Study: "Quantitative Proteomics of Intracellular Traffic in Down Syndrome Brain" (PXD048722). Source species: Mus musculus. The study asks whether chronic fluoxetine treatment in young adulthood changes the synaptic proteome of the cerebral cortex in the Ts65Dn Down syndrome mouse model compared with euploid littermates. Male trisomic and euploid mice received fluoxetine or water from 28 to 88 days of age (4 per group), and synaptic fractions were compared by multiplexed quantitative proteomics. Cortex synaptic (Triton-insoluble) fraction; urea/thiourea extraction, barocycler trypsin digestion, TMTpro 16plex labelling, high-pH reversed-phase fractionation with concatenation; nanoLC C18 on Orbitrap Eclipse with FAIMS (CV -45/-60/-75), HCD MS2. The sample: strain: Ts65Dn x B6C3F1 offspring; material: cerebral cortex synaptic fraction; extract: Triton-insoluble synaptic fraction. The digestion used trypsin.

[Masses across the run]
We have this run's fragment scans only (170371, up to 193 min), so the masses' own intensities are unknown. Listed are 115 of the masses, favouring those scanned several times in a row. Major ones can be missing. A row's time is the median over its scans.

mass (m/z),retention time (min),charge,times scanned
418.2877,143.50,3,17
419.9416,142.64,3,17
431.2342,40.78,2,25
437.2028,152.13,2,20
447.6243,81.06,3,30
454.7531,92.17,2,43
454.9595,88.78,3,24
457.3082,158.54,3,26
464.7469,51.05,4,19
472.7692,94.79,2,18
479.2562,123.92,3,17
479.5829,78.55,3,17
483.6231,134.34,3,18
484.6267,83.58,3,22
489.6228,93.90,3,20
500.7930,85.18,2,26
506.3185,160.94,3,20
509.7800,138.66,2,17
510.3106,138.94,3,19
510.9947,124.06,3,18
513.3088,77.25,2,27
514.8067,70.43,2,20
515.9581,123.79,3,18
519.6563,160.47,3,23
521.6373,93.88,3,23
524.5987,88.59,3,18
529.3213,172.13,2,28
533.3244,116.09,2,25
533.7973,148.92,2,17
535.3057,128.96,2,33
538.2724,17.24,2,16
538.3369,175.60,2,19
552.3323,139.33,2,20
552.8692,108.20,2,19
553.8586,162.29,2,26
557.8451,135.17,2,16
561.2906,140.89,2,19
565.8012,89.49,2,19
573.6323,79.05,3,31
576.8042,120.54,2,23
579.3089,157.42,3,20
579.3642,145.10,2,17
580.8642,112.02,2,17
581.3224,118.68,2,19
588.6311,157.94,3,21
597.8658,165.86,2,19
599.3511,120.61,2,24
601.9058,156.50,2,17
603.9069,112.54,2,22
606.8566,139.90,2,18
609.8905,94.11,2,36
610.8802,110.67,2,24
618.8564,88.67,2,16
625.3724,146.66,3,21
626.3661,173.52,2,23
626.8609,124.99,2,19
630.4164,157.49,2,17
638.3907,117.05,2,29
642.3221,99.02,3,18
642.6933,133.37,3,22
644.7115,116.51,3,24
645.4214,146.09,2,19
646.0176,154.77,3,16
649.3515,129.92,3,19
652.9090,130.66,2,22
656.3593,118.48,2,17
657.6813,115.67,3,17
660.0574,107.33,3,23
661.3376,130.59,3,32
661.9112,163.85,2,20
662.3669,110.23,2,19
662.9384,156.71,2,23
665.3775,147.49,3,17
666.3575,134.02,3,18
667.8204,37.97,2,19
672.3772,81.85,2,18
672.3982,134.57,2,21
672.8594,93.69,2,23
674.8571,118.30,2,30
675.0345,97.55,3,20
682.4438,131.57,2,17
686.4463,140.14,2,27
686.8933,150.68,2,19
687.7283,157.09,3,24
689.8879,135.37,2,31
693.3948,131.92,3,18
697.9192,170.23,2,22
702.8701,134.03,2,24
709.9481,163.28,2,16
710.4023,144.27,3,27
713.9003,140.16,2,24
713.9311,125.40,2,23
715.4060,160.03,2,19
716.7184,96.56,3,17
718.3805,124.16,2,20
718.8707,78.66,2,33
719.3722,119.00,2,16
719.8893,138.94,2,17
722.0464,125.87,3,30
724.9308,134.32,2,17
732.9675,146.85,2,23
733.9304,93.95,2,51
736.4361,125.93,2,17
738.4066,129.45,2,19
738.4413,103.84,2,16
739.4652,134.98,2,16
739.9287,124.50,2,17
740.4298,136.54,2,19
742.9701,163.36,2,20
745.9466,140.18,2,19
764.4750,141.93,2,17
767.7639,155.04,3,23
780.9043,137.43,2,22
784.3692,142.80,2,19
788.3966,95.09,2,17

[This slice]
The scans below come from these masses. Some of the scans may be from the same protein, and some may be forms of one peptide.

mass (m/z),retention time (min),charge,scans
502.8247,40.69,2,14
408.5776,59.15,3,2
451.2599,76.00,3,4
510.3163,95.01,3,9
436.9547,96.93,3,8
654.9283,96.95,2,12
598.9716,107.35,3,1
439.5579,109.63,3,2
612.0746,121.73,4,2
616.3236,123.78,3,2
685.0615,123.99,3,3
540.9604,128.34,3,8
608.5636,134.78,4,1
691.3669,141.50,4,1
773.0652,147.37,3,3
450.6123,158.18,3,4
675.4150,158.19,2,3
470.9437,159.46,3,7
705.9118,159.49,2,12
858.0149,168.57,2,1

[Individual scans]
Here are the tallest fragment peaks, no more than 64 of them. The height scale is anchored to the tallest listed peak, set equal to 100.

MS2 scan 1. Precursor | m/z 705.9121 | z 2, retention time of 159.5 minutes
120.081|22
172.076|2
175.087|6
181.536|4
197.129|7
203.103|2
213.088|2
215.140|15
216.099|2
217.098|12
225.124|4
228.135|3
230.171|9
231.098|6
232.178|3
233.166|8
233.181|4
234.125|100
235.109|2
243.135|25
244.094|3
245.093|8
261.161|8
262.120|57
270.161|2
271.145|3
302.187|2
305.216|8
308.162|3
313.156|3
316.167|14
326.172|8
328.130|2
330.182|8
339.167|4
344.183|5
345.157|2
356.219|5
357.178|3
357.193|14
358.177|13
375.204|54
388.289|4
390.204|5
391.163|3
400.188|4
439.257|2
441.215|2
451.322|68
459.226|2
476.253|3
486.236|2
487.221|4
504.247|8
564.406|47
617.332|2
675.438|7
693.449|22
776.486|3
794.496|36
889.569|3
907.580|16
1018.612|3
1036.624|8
ID: NFLELTELK(+304.21)
Estimated confidence: 0.99
Labelled peaks:
451.322 → y1
564.406 → y2
693.449 → y3
794.496 → y4
907.580 → y5
1036.624 → y6
262.120 → b2
375.204 → b3
504.247 → b4
617.332 → b5
675.438 → y3-H2O
776.486 → y4-H2O
889.569 → y5-H2O
1018.612 → y6-H2O
245.093 → b2-NH3
357.193 → b3-H2O
358.177 → b3-NH3
486.236 → b4-H2O
487.221 → b4-NH3
234.125 → a2
476.253 → a4
197.129 → int(LT-H2O)
203.103 → int(TE-CO)
213.088 → int(TE-H2O)
215.140 → int(LT)
225.124 → int(LE-H2O)
231.098 → int(TE)
233.166 → int(FL-CO)
243.135 → int(LE)
261.161 → int(FL)
326.172 → int(ELT-H2O)
344.183 → int(ELT)
356.219 → int(LEL)
390.204 → int(FLE)
120.081 → immonium F
305.216 → whole tag

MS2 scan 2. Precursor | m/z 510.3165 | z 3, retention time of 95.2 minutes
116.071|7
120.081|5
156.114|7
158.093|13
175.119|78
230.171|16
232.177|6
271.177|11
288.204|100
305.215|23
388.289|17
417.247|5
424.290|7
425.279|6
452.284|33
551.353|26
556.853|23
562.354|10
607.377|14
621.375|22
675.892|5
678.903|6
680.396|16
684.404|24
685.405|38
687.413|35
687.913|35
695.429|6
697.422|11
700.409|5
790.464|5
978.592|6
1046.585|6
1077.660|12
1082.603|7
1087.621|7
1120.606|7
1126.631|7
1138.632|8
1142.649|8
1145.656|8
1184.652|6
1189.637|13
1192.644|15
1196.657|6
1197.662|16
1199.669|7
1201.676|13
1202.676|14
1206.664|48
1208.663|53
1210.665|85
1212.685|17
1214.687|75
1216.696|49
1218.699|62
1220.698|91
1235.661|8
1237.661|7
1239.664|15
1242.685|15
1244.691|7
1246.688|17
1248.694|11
ID: (+304.21)-FVEK(+304.21)EIR
Estimated confidence: 0.99
Labelled peaks:
175.119 → y1
288.204 → y2
417.247 → y3
425.279 → y4^2+
978.592 → y5
1077.660 → y6
452.284 → b1
551.353 → b2
680.396 → b3
556.853 → b4^2+
621.375 → b5^2+
158.093 → y1-NH3
271.177 → y2-NH3
424.290 → a1
790.464 → int(VEK(+304.21)E)
120.081 → immonium F
305.215 → whole tag

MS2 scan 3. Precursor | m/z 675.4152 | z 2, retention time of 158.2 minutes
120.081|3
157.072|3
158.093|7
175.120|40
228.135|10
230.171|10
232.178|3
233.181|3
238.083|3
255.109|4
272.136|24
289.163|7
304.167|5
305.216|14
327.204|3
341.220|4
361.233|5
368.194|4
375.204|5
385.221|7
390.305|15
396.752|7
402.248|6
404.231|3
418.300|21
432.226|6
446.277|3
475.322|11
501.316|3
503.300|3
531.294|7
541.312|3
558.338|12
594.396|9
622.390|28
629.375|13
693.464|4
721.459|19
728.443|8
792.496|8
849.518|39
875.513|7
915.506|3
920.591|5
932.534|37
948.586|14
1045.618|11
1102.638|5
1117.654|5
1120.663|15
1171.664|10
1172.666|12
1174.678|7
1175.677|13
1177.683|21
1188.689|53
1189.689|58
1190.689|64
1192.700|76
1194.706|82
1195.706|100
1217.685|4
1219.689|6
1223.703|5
ID: (+304.21)-LGFVAGVINR
Estimated confidence: 0.99
Labelled peaks:
175.120 → y1
289.163 → y2
402.248 → y3
501.316 → y4
558.338 → y5
629.375 → y6
728.443 → y7
875.513 → y8
932.534 → y9
418.300 → b1
475.322 → b2
622.390 → b3
721.459 → b4
792.496 → b5
849.518 → b6
948.586 → b7
158.093 → y1-NH3
272.136 → y2-NH3
385.221 → y3-NH3
541.312 → y5-NH3
915.506 → y9-NH3
390.305 → a1
594.396 → a3
693.464 → a4
920.591 → a7
228.135 → int(VAG)
304.167 → int(GFV)
327.204 → int(VIN)
341.220 → int(AGVI)
375.204 → int(GFVA)
120.081 → immonium F
305.216 → whole tag

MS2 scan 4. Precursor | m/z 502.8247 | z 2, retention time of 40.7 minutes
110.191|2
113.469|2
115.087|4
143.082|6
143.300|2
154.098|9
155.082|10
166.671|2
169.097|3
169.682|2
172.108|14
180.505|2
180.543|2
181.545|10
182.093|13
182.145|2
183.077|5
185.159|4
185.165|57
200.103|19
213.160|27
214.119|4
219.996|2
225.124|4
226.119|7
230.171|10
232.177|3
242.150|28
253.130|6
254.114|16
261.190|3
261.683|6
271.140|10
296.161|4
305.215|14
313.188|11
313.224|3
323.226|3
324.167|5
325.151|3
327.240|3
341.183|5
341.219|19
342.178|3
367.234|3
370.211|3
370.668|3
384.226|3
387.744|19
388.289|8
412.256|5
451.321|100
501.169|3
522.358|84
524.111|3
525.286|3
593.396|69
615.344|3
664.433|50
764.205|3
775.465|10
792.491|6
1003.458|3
ID: VLQAAAK(+304.21)
Estimated confidence: 0.95
Labelled peaks:
451.321 → y1
522.358 → y2
593.396 → y3
664.433 → y4
792.491 → y5
213.160 → b2
341.219 → b3
412.256 → b4
775.465 → y5-NH3
185.165 → a2
313.224 → a3
115.087 → int(AA-CO)
143.082 → int(AA)
172.108 → int(QA-CO)
200.103 → int(QA)
214.119 → int(AAA)
242.150 → int(LQ)
271.140 → int(QAA)
313.188 → int(LQA)
342.178 → int(QAAA)
384.226 → int(LQAA)
305.215 → whole tag

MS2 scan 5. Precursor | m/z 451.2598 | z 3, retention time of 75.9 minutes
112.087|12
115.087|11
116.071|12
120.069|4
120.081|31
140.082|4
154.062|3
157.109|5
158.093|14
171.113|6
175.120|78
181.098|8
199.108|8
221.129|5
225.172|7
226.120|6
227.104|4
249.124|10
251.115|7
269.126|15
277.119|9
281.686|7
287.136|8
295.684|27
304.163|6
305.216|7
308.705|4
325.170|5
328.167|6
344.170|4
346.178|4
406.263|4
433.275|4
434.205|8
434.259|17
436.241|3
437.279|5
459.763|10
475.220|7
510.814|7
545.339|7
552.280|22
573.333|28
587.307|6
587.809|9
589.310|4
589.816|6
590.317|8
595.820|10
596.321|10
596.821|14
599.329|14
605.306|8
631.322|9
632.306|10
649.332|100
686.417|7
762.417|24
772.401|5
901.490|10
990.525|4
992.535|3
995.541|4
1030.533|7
ID: (+304.21)-ERIPTFER
Estimated confidence: 0.99
Labelled peaks:
175.120 → y1
304.163 → y2
226.120 → y3^2+
552.280 → y4
649.332 → y5
325.170 → y5^2+
762.417 → y6
459.763 → y7^2+
434.259 → b1
295.684 → b2^2+
157.109 → y1-H2O
158.093 → y1-NH3
287.136 → y2-NH3
434.205 → y3-NH3
631.322 → y5-H2O
632.306 → y5-NH3
901.490 → y7-NH3
573.333 → b2-NH3
686.417 → b3-NH3
406.263 → a1
171.113 → int(PT-CO)
181.098 → int(PT-H2O)
199.108 → int(PT)
221.129 → int(TF-CO)
249.124 → int(TF)
277.119 → int(FE)
328.167 → int(PTF-H2O)
346.178 → int(PTF)
475.220 → int(PTFE)
112.087 → immonium R-NH3
120.081 → immonium F
305.216 → whole tag

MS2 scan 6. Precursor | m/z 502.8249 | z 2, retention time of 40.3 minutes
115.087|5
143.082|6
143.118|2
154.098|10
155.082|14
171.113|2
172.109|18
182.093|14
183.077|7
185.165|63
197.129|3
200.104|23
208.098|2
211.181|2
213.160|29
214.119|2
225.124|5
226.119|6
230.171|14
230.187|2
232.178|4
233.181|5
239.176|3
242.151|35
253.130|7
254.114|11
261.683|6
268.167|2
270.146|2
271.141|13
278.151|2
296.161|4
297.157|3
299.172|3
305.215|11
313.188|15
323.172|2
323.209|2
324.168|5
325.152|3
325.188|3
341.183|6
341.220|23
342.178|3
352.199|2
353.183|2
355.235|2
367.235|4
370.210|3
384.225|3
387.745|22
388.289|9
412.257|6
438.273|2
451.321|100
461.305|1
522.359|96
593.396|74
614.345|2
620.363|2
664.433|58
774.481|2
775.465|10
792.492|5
Same precursor as scan 4 and at about the same time. Recurring here: scan 4's b2, b3, b4, y1, y2, y3, y4 and y5.
ID: VLQAAAK(+304.21)
Estimated confidence: 0.98
Labelled peaks:
451.321 → y1
522.359 → y2
593.396 → y3
664.433 → y4
792.492 → y5
213.160 → b2
341.220 → b3
412.257 → b4
775.465 → y5-NH3
323.209 → b3-H2O
185.165 → a2
115.087 → int(AA-CO)
143.082 → int(AA)
172.109 → int(QA-CO)
200.104 → int(QA)
214.119 → int(AAA)
242.151 → int(LQ)
271.141 → int(QAA)
313.188 → int(LQA)
342.178 → int(QAAA)
384.225 → int(LQAA)
305.215 → whole tag

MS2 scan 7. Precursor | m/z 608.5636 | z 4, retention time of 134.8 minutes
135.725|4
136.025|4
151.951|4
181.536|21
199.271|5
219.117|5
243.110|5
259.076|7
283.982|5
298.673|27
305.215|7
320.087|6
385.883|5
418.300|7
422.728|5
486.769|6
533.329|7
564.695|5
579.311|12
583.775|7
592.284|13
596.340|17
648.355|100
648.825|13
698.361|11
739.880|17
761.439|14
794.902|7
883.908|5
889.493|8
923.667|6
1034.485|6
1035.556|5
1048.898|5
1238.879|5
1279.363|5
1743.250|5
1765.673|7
ID: (+304.21)-IDDLQM(+15.99)VLNQTEDHRQR
Estimated confidence: 0.99
Labelled peaks:
596.340 → y4
298.673 → y4^2+
592.284 → y9^2+
648.825 → y10^2+
698.361 → y11^2+
418.300 → b1
533.329 → b2
648.355 → b3
761.439 → b4
889.493 → b5
579.311 → y4-NH3
583.775 → y9-NH3^2+
243.110 → int(NQ)
305.215 → whole tag

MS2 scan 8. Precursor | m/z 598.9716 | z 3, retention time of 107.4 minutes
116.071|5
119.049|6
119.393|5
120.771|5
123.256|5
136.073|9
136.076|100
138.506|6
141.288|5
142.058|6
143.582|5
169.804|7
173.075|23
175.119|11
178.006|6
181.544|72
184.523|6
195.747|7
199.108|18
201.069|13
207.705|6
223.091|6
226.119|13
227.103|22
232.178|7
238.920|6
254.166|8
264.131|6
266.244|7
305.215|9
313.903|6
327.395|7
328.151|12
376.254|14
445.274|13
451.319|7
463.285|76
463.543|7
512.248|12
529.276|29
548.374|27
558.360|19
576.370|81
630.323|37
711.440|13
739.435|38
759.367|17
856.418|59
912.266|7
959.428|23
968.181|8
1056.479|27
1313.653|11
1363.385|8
ID: (+304.21)-ASLYPCPETPQER
Estimated confidence: 0.99
Labelled peaks:
175.119 → y1
529.276 → y4
630.323 → y5
759.367 → y6
856.418 → y7
959.428 → y8
1056.479 → y9
376.254 → b1
463.285 → b2
576.370 → b3
739.435 → b4
512.248 → y4-NH3
445.274 → b2-H2O
558.360 → b3-H2O
548.374 → a3
711.440 → a4
173.075 → int(PC-CO)
199.108 → int(TP)
201.069 → int(PC)
226.119 → int(PQ)
227.103 → int(PE)
328.151 → int(PET)
136.076 → immonium Y
305.215 → whole tag

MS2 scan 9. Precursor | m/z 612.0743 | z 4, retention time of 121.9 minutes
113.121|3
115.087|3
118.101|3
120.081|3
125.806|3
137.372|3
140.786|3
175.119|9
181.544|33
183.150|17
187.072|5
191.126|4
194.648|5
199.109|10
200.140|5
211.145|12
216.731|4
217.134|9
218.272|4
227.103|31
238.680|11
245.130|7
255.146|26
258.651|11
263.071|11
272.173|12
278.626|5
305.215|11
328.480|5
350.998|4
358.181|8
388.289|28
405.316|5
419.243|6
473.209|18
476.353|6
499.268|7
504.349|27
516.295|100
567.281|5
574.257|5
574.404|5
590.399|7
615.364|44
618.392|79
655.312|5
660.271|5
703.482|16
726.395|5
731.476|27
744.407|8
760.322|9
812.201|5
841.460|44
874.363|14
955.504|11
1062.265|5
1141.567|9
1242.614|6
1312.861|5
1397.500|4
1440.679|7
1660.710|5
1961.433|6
ID: K(+304.21)ANIPIM(+15.99)DTGENPEVPFPR
Estimated confidence: 0.95
Other candidates: (+304.21)-KANIPIM(+15.99)DTGENPEVPFPR 0.05
Labelled peaks (best match):
175.119 → y1
272.173 → y2
419.243 → y3
516.295 → y4
258.651 → y4^2+
615.364 → y5
744.407 → y6
841.460 → y7
955.504 → y8
1141.567 → y10
1242.614 → y11
504.349 → b2
618.392 → b3
731.476 → b4
255.146 → y2-NH3
499.268 → y4-NH3
726.395 → y6-H2O
1440.679 → y13-CH4SO
405.316 → a1
476.353 → a2
590.399 → a3
703.482 → a4
183.150 → int(IP-CO)
187.072 → int(GE)
199.109 → int(PE-CO)
211.145 → int(IP)
217.134 → int(PF-CO)
227.103 → int(PE)
245.130 → int(PF)
263.071 → int(M(+15.99)D)
358.181 → int(PIM(+15.99))
473.209 → int(PIM(+15.99)D)
574.257 → int(PIM(+15.99)DT)
120.081 → immonium F
305.215 → whole tag

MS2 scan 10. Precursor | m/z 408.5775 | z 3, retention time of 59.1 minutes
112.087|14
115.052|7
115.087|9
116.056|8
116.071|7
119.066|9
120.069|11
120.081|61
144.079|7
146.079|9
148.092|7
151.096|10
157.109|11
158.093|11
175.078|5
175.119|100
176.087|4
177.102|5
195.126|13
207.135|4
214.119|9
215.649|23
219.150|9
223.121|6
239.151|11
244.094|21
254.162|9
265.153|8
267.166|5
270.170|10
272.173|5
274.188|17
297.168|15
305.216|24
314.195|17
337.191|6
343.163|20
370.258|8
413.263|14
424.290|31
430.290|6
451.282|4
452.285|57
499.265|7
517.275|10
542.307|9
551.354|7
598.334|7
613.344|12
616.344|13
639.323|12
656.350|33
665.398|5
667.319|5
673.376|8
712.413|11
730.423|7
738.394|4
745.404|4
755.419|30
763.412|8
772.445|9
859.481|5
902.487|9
ID: (+304.21)-FVNEVRR
Estimated confidence: 0.98
Labelled peaks:
175.119 → y1
430.290 → y3
215.649 → y3^2+
673.376 → y5
337.191 → y5^2+
772.445 → y6
452.285 → b1
551.354 → b2
665.398 → b3
157.109 → y1-H2O
158.093 → y1-NH3
314.195 → y2-NH3
413.263 → y3-NH3
207.135 → y3-NH3^2+
542.307 → y4-NH3
656.350 → y5-NH3
755.419 → y6-NH3
424.290 → a1
214.119 → int(VN)
244.094 → int(NE)
343.163 → int(VNE)
499.265 → int(NEVR)
112.087 → immonium R-NH3
120.081 → immonium F
305.216 → whole tag

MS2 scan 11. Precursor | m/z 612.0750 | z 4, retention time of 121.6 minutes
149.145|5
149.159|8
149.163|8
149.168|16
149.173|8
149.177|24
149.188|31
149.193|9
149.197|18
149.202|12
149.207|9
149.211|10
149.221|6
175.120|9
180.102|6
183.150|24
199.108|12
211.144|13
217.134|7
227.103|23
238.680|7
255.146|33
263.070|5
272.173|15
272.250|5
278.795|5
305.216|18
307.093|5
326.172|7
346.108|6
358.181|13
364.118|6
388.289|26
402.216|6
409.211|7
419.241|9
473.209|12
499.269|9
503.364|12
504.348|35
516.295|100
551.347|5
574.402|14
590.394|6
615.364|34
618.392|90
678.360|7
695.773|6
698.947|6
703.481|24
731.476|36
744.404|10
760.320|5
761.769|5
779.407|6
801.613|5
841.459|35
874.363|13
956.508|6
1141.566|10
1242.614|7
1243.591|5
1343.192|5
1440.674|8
Same precursor as scan 9 and at about the same time. Shared peaks include that scan's y2, y3, y4, y5, y6, y7, y10 and y11.
ID: K(+304.21)ANIPIM(+15.99)DTGENPEVPFPR
Estimated confidence: 0.98
Labelled peaks:
175.120 → y1
272.173 → y2
419.241 → y3
516.295 → y4
615.364 → y5
744.404 → y6
841.459 → y7
1141.566 → y10
1242.614 → y11
504.348 → b2
618.392 → b3
731.476 → b4
255.146 → y2-NH3
402.216 → y3-NH3
499.269 → y4-NH3
1440.674 → y13-CH4SO
590.394 → a3
703.481 → a4
183.150 → int(IP-CO)
199.108 → int(PE-CO)
211.144 → int(IP)
227.103 → int(PE)
263.070 → int(M(+15.99)D)
326.172 → int(PEV)
346.108 → int(M(+15.99)DT-H2O)
358.181 → int(PIM(+15.99))
364.118 → int(M(+15.99)DT)
473.209 → int(PIM(+15.99)D)
305.216 → whole tag

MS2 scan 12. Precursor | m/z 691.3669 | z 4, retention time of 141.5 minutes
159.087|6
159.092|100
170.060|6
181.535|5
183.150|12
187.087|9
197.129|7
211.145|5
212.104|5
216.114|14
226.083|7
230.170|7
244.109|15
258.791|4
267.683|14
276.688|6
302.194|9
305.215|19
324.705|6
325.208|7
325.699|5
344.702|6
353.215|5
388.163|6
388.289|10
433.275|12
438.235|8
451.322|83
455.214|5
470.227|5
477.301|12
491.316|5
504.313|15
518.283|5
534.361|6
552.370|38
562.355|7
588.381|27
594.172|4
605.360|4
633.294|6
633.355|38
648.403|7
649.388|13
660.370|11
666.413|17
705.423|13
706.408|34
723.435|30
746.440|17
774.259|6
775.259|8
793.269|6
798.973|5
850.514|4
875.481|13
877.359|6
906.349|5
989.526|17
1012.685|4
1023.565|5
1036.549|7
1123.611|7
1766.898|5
ID: (+304.21)-QAEIENPLEDPVTGDYVHK(+304.21)
Estimated confidence: 0.99
Labelled peaks:
451.322 → y1
588.381 → y2
850.514 → y4
1123.611 → y7
660.370 → y9^2+
433.275 → b1
504.313 → b2
633.355 → b3
746.440 → b4
875.481 → b5
989.526 → b6
605.360 → a3
455.214 → int(PLED)
470.227 → int(PVTGD)
633.294 → int(PVTGDY)
305.215 → whole tag

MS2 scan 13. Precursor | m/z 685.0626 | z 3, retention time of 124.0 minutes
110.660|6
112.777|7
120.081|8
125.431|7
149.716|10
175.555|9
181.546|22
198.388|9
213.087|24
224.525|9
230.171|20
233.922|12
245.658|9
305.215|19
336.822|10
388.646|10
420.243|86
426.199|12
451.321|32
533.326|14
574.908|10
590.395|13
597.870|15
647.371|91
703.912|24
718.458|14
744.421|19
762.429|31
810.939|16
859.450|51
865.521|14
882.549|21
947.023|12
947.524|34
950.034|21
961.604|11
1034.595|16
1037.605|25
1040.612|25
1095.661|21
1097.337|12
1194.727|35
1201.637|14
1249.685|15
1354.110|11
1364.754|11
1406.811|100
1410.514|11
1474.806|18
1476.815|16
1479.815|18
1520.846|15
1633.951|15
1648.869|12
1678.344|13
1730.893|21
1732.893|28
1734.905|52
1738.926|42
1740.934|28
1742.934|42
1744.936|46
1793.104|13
ID: (+304.21)-DLNPDVNVFQRK(+304.21)
Estimated confidence: 0.99
Labelled peaks:
451.321 → y1
882.549 → y4
1095.661 → y6
1194.727 → y7
597.870 → y7^2+
1406.811 → y9
703.912 → y9^2+
1520.846 → y10
1633.951 → y11
420.243 → b1
533.326 → b2
647.371 → b3
744.421 → b4
859.450 → b5
590.395 → y2-NH3
718.458 → y3-NH3
865.521 → y4-NH3
213.087 → int(PD)
426.199 → int(NPDV)
120.081 → immonium F
305.215 → whole tag

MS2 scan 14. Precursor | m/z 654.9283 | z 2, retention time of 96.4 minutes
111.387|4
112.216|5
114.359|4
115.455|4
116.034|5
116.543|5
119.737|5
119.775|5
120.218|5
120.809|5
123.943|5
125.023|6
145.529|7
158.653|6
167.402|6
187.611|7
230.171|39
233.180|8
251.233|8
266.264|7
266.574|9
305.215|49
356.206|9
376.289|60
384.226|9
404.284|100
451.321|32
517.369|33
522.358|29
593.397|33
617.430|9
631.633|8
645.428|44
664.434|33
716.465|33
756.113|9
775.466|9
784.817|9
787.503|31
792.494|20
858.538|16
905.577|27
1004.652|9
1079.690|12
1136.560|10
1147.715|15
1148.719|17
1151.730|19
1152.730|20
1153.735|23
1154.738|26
Relative to scan 6, this peptide measures about 304.21 Da heavier. Shared peaks include that scan's y1, y2, y3, y4 and y5. Moved by the same mass: that scan's b2 to 517.369, b3 to 645.428, b4 to 716.465.
ID: (+304.21)-VLQAAAK(+304.21)
Estimated confidence: 0.99
Labelled peaks:
451.321 → y1
522.358 → y2
593.397 → y3
664.434 → y4
792.494 → y5
905.577 → y6
404.284 → b1
517.369 → b2
645.428 → b3
716.465 → b4
787.503 → b5
858.538 → b6
775.466 → y5-NH3
376.289 → a1
617.430 → a3
384.226 → int(LQAA)
305.215 → whole tag

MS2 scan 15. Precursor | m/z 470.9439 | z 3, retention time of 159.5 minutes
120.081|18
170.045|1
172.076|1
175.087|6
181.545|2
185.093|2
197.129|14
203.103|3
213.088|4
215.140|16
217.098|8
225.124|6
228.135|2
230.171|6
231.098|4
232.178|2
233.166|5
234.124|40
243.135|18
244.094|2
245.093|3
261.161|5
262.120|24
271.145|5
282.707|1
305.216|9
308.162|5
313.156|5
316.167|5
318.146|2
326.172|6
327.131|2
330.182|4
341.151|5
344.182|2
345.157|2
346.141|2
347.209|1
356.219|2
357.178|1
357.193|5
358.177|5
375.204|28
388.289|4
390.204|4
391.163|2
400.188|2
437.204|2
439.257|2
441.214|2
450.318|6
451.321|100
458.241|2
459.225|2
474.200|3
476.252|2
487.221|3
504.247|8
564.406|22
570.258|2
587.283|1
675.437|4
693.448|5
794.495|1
The same neutral mass as scan 1, at another charge and at about the same time. Recurring here: that scan's b2, b3, b4, y1, y2, y3 and y4.
ID: NFLELTELK(+304.21)
Estimated confidence: 0.99
Labelled peaks:
451.321 → y1
564.406 → y2
282.707 → y2^2+
693.448 → y3
794.495 → y4
262.120 → b2
375.204 → b3
504.247 → b4
675.437 → y3-H2O
245.093 → b2-NH3
357.193 → b3-H2O
358.177 → b3-NH3
487.221 → b4-NH3
234.124 → a2
347.209 → a3
476.252 → a4
197.129 → int(LT-H2O)
203.103 → int(TE-CO)
213.088 → int(TE-H2O)
215.140 → int(LT)
225.124 → int(LE-H2O)
231.098 → int(TE)
233.166 → int(FL-CO)
243.135 → int(LE)
261.161 → int(FL)
326.172 → int(ELT-H2O)
344.182 → int(ELT)
356.219 → int(LEL)
390.204 → int(FLE)
120.081 → immonium F
305.216 → whole tag

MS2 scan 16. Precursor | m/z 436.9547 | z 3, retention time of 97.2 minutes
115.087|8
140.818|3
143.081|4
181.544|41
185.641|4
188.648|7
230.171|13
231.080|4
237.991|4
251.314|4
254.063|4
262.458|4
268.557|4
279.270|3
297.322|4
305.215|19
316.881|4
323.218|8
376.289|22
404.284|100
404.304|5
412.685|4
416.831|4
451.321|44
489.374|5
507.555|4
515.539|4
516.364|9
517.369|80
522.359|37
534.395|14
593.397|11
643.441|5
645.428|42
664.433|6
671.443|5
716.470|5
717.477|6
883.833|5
Same neutral mass as scan 14, in a different charge state. The peaks in common include scan 14's b1, b2, b3, b4, y1, y2, y3 and y4.
ID: (+304.21)-VLQAAAK(+304.21)
Estimated confidence: 0.99
Labelled peaks:
451.321 → y1
522.359 → y2
593.397 → y3
664.433 → y4
404.284 → b1
517.369 → b2
645.428 → b3
716.470 → b4
376.289 → a1
489.374 → a2
115.087 → int(AA-CO)
143.081 → int(AA)
305.215 → whole tag

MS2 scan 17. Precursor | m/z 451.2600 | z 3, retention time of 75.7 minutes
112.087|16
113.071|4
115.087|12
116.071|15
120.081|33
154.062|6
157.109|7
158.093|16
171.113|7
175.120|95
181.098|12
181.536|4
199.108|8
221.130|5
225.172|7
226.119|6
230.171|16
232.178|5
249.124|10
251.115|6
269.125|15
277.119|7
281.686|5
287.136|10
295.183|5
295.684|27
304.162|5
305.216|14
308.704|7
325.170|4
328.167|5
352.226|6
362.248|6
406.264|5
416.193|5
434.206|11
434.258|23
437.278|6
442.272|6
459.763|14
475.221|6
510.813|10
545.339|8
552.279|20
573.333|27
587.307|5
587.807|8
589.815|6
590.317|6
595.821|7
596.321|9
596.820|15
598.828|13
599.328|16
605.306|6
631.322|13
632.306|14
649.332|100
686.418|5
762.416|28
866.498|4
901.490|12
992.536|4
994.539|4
Same precursor as scan 5 and at about the same time. Recurring here: scan 5's y1, y2, y3^2+, y4, y5, y5^2+, y6 and y7^2+.
ID: (+304.21)-ERIPTFER
Estimated confidence: 0.99
Labelled peaks:
175.120 → y1
304.162 → y2
226.119 → y3^2+
552.279 → y4
649.332 → y5
325.170 → y5^2+
762.416 → y6
459.763 → y7^2+
434.258 → b1
295.684 → b2^2+
352.226 → b3^2+
157.109 → y1-H2O
158.093 → y1-NH3
287.136 → y2-NH3
434.206 → y3-NH3
631.322 → y5-H2O
632.306 → y5-NH3
901.490 → y7-NH3
573.333 → b2-NH3
686.418 → b3-NH3
442.272 → b5-H2O^2+
406.264 → a1
171.113 → int(PT-CO)
181.098 → int(PT-H2O)
199.108 → int(PT)
221.130 → int(TF-CO)
249.124 → int(TF)
277.119 → int(FE)
475.221 → int(PTFE)
112.087 → immonium R-NH3
120.081 → immonium F
305.216 → whole tag

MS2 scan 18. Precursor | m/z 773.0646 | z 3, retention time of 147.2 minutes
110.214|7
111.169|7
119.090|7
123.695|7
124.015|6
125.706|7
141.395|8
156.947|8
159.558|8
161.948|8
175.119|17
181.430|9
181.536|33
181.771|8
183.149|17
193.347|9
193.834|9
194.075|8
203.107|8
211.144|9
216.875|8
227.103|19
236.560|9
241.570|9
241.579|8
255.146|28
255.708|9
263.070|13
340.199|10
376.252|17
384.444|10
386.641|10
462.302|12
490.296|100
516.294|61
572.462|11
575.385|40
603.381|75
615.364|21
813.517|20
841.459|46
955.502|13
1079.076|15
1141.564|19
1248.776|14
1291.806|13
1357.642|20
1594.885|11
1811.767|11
Compared with scan 9, this peptide measures about 128.10 Da lighter. Shared peaks include that scan's y1, y4, y5, y7, y8 and y10. Moved by the same mass: that scan's b2 to 376.252 (b1 here), b3 to 490.296 (b2 here), b4 to 603.381 (b3 here).
ID: (+304.21)-ANIPIM(+15.99)DTGENPEVPFPR
Estimated confidence: 0.99
Labelled peaks:
175.119 → y1
516.294 → y4
615.364 → y5
841.459 → y7
955.502 → y8
1141.564 → y10
1357.642 → y12
376.252 → b1
490.296 → b2
603.381 → b3
813.517 → b5
255.146 → y2-NH3
462.302 → a2
575.385 → a3
183.149 → int(IP-CO)
211.144 → int(IP)
227.103 → int(PE)
263.070 → int(M(+15.99)D)

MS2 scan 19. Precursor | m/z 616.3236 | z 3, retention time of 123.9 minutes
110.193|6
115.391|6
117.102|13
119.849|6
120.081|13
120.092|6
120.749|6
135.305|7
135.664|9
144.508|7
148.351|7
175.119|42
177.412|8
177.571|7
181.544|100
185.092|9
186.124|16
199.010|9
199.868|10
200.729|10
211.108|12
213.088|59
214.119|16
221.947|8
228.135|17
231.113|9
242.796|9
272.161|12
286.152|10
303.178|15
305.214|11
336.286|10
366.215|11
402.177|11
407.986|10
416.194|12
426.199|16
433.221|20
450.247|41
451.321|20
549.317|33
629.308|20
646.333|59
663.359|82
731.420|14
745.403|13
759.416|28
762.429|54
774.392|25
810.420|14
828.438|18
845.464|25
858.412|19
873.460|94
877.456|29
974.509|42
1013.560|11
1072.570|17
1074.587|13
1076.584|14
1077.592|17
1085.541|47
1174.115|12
ID: VQFRDLNPDVNVFQR
Estimated confidence: 0.99
Labelled peaks:
175.119 → y1
303.178 → y2
450.247 → y3
549.317 → y4
663.359 → y5
762.429 → y6
877.456 → y7
974.509 → y8
810.420 → y13^2+
228.135 → b2
646.333 → b5
759.416 → b6
873.460 → b7
1085.541 → b9
286.152 → y2-NH3
433.221 → y3-NH3
745.403 → y6-NH3
211.108 → b2-NH3
629.308 → b5-NH3
731.420 → a6
845.464 → a7
185.092 → int(PD-CO)
186.124 → int(VN-CO)
213.088 → int(PD)
214.119 → int(VN)
426.199 → int(NPDV)
120.081 → immonium F

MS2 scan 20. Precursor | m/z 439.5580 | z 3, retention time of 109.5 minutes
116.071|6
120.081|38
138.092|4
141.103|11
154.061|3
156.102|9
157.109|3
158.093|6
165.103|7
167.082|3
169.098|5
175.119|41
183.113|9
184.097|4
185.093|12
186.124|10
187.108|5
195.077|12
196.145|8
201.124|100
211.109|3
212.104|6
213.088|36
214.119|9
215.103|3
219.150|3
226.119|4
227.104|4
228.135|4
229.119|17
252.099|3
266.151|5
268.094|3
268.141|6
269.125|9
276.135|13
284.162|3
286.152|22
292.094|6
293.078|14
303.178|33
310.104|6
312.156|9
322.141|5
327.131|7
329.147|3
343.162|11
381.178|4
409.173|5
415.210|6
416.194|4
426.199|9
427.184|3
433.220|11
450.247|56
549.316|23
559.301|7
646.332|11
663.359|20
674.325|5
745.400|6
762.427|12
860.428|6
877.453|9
Compared with scan 19, this peptide measures about 530.30 Da lighter. Recurring here: that scan's y1, y2, y3, y4, y5, y6 and y7. Shifted by that mass: that scan's b6 to 229.119 (b2 here), b7 to 343.162 (b3 here).
ID: DLNPDVNVFQR
Estimated confidence: 0.99
Labelled peaks:
175.119 → y1
303.178 → y2
450.247 → y3
549.316 → y4
663.359 → y5
762.427 → y6
877.453 → y7
229.119 → b2
343.162 → b3
157.109 → y1-H2O
158.093 → y1-NH3
286.152 → y2-NH3
433.220 → y3-NH3
646.332 → y5-NH3
745.400 → y6-NH3
860.428 → y7-NH3
211.109 → b2-H2O
201.124 → a2
185.093 → int(PD-CO)
186.124 → int(VN-CO)
187.108 → int(DV-CO)
212.104 → int(NP)
213.088 → int(PD)
214.119 → int(VN)
215.103 → int(DV)
228.135 → int(LN)
276.135 → int(FQ)
312.156 → int(PDV)
327.131 → int(NPD)
329.147 → int(DVN)
426.199 → int(NPDV)
120.081 → immonium F

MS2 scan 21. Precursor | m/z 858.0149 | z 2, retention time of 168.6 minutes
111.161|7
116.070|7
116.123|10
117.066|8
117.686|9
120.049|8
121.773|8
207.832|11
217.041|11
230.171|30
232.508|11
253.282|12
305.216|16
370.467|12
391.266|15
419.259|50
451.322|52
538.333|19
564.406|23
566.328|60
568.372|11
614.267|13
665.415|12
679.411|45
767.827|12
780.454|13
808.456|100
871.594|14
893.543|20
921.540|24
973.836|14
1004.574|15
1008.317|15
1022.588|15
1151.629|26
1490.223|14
Relative to scan 15, this peptide measures about 304.21 Da heavier. Recurring here: that scan's y1 and y2. Shifted by that mass: that scan's b2 to 566.328, b3 to 679.411, b4 to 808.456.
ID: (+304.21)-NFLELTELK(+304.21)
Estimated confidence: 0.99
Labelled peaks:
451.322 → y1
564.406 → y2
419.259 → b1
566.328 → b2
679.411 → b3
808.456 → b4
921.540 → b5
1022.588 → b6
1151.629 → b7
1004.574 → b6-H2O
391.266 → a1
538.333 → a2
893.543 → a5
305.216 → whole tag

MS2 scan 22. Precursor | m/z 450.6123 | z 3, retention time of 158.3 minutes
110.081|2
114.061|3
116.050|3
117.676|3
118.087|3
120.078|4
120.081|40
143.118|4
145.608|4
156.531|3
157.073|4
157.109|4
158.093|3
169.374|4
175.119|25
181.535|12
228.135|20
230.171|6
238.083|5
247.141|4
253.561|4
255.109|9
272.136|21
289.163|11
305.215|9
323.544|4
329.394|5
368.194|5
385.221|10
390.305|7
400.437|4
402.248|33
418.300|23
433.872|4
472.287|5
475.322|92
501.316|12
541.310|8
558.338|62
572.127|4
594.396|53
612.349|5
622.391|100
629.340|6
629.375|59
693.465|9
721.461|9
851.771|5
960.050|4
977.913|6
Same neutral mass as scan 3, at another charge and at about the same time. The peaks in common include that scan's b3, b4, y1, y2, y3, y4, y5 and y6.
ID: (+304.21)-LGFVAGVINR
Estimated confidence: 0.99
Labelled peaks:
175.119 → y1
289.163 → y2
402.248 → y3
501.316 → y4
558.338 → y5
629.375 → y6
418.300 → b1
475.322 → b2
622.391 → b3
721.461 → b4
157.109 → y1-H2O
158.093 → y1-NH3
272.136 → y2-NH3
385.221 → y3-NH3
541.310 → y5-NH3
612.349 → y6-NH3
390.305 → a1
594.396 → a3
693.465 → a4
228.135 → int(IN)
120.081 → immonium F
305.215 → whole tag

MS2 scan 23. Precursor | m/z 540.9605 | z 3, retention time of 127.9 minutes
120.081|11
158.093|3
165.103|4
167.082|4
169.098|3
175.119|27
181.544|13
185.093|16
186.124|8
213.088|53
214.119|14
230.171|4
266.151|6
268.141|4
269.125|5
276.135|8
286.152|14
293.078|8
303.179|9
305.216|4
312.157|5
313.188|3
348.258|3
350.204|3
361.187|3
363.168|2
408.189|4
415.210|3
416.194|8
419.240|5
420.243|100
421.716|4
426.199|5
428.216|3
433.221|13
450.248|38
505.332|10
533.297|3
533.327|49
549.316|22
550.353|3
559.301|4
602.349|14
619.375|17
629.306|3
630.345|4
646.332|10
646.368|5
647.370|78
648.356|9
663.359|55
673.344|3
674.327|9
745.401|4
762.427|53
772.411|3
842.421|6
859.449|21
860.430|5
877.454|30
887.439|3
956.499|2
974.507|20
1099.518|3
Relative to scan 20, the neutral mass is about 304.21 Da heavier. Shared peaks include that scan's y1, y2, y3, y4, y5, y6 and y7. Shifted by that mass: that scan's b2 to 533.327, b3 to 647.370.
ID: (+304.21)-DLNPDVNVFQR
Estimated confidence: 0.99
Labelled peaks:
175.119 → y1
303.179 → y2
450.248 → y3
549.316 → y4
663.359 → y5
762.427 → y6
877.454 → y7
974.507 → y8
420.243 → b1
533.327 → b2
647.370 → b3
859.449 → b5
158.093 → y1-NH3
286.152 → y2-NH3
433.221 → y3-NH3
646.332 → y5-NH3
745.401 → y6-NH3
860.430 → y7-NH3
956.499 → y8-H2O
630.345 → b3-NH3
842.421 → b5-NH3
505.332 → a2
619.375 → a3
185.093 → int(PD-CO)
186.124 → int(VN-CO)
213.088 → int(PD)
214.119 → int(VN)
276.135 → int(FQ)
312.157 → int(PDV)
313.188 → int(VNV)
361.187 → int(NVF)
426.199 → int(NPDV)
428.216 → int(DVNV)
120.081 → immonium F
305.216 → whole tag

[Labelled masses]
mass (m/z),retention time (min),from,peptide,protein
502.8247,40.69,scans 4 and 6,VLQAAAK(+304.21),Atp6v0a1
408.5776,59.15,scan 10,(+304.21)-FVNEVRR,Atp6v0a1 (or a close relative)
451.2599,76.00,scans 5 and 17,(+304.21)-ERIPTFER,Atp6v0a1
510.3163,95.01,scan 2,(+304.21)-FVEK(+304.21)EIR,Atp6v0a1
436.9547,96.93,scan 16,(+304.21)-VLQAAAK(+304.21),Atp6v0a1
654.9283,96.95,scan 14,(+304.21)-VLQAAAK(+304.21),Atp6v0a1
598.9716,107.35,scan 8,(+304.21)-ASLYPCPETPQER,Atp6v0a1
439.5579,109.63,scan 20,DLNPDVNVFQR,Atp6v0a1
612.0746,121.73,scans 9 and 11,K(+304.21)ANIPIM(+15.99)DTGENPEVPFPR,Atp6v0a1
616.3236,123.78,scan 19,VQFRDLNPDVNVFQR,Atp6v0a1
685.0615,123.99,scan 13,(+304.21)-DLNPDVNVFQRK(+304.21),Atp6v0a1
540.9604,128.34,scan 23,(+304.21)-DLNPDVNVFQR,Atp6v0a1
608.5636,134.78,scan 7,(+304.21)-IDDLQM(+15.99)VLNQTEDHRQR,Atp6v0a1
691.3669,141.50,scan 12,(+304.21)-QAEIENPLEDPVTGDYVHK(+304.21),Atp6v0a1
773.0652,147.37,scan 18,(+304.21)-ANIPIM(+15.99)DTGENPEVPFPR,Atp6v0a1
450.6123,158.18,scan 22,(+304.21)-LGFVAGVINR,Atp6v0a1
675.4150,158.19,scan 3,(+304.21)-LGFVAGVINR,Atp6v0a1
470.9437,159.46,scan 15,NFLELTELK(+304.21),Atp6v0a1
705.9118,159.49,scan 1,NFLELTELK(+304.21),Atp6v0a1
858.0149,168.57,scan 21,(+304.21)-NFLELTELK(+304.21),Atp6v0a1

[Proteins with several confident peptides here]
- Scans 1, 2, 3, 4, 5, 6, 7, 8, 9, 10, 11, 12, 13, 14, 15, 16, 17, 18, 19, 20, 21, 22 and 23: 14 peptides of V-type proton ATPase 116 kDa subunit a 1 (Atp6v0a1, Q9Z1G4). These scans cover residues 35-57, 67-92, 121-129, 175-192, 206-224, 249-261 and 272-295 of its 839 residues. 1 of the peptides could also come from a close relative.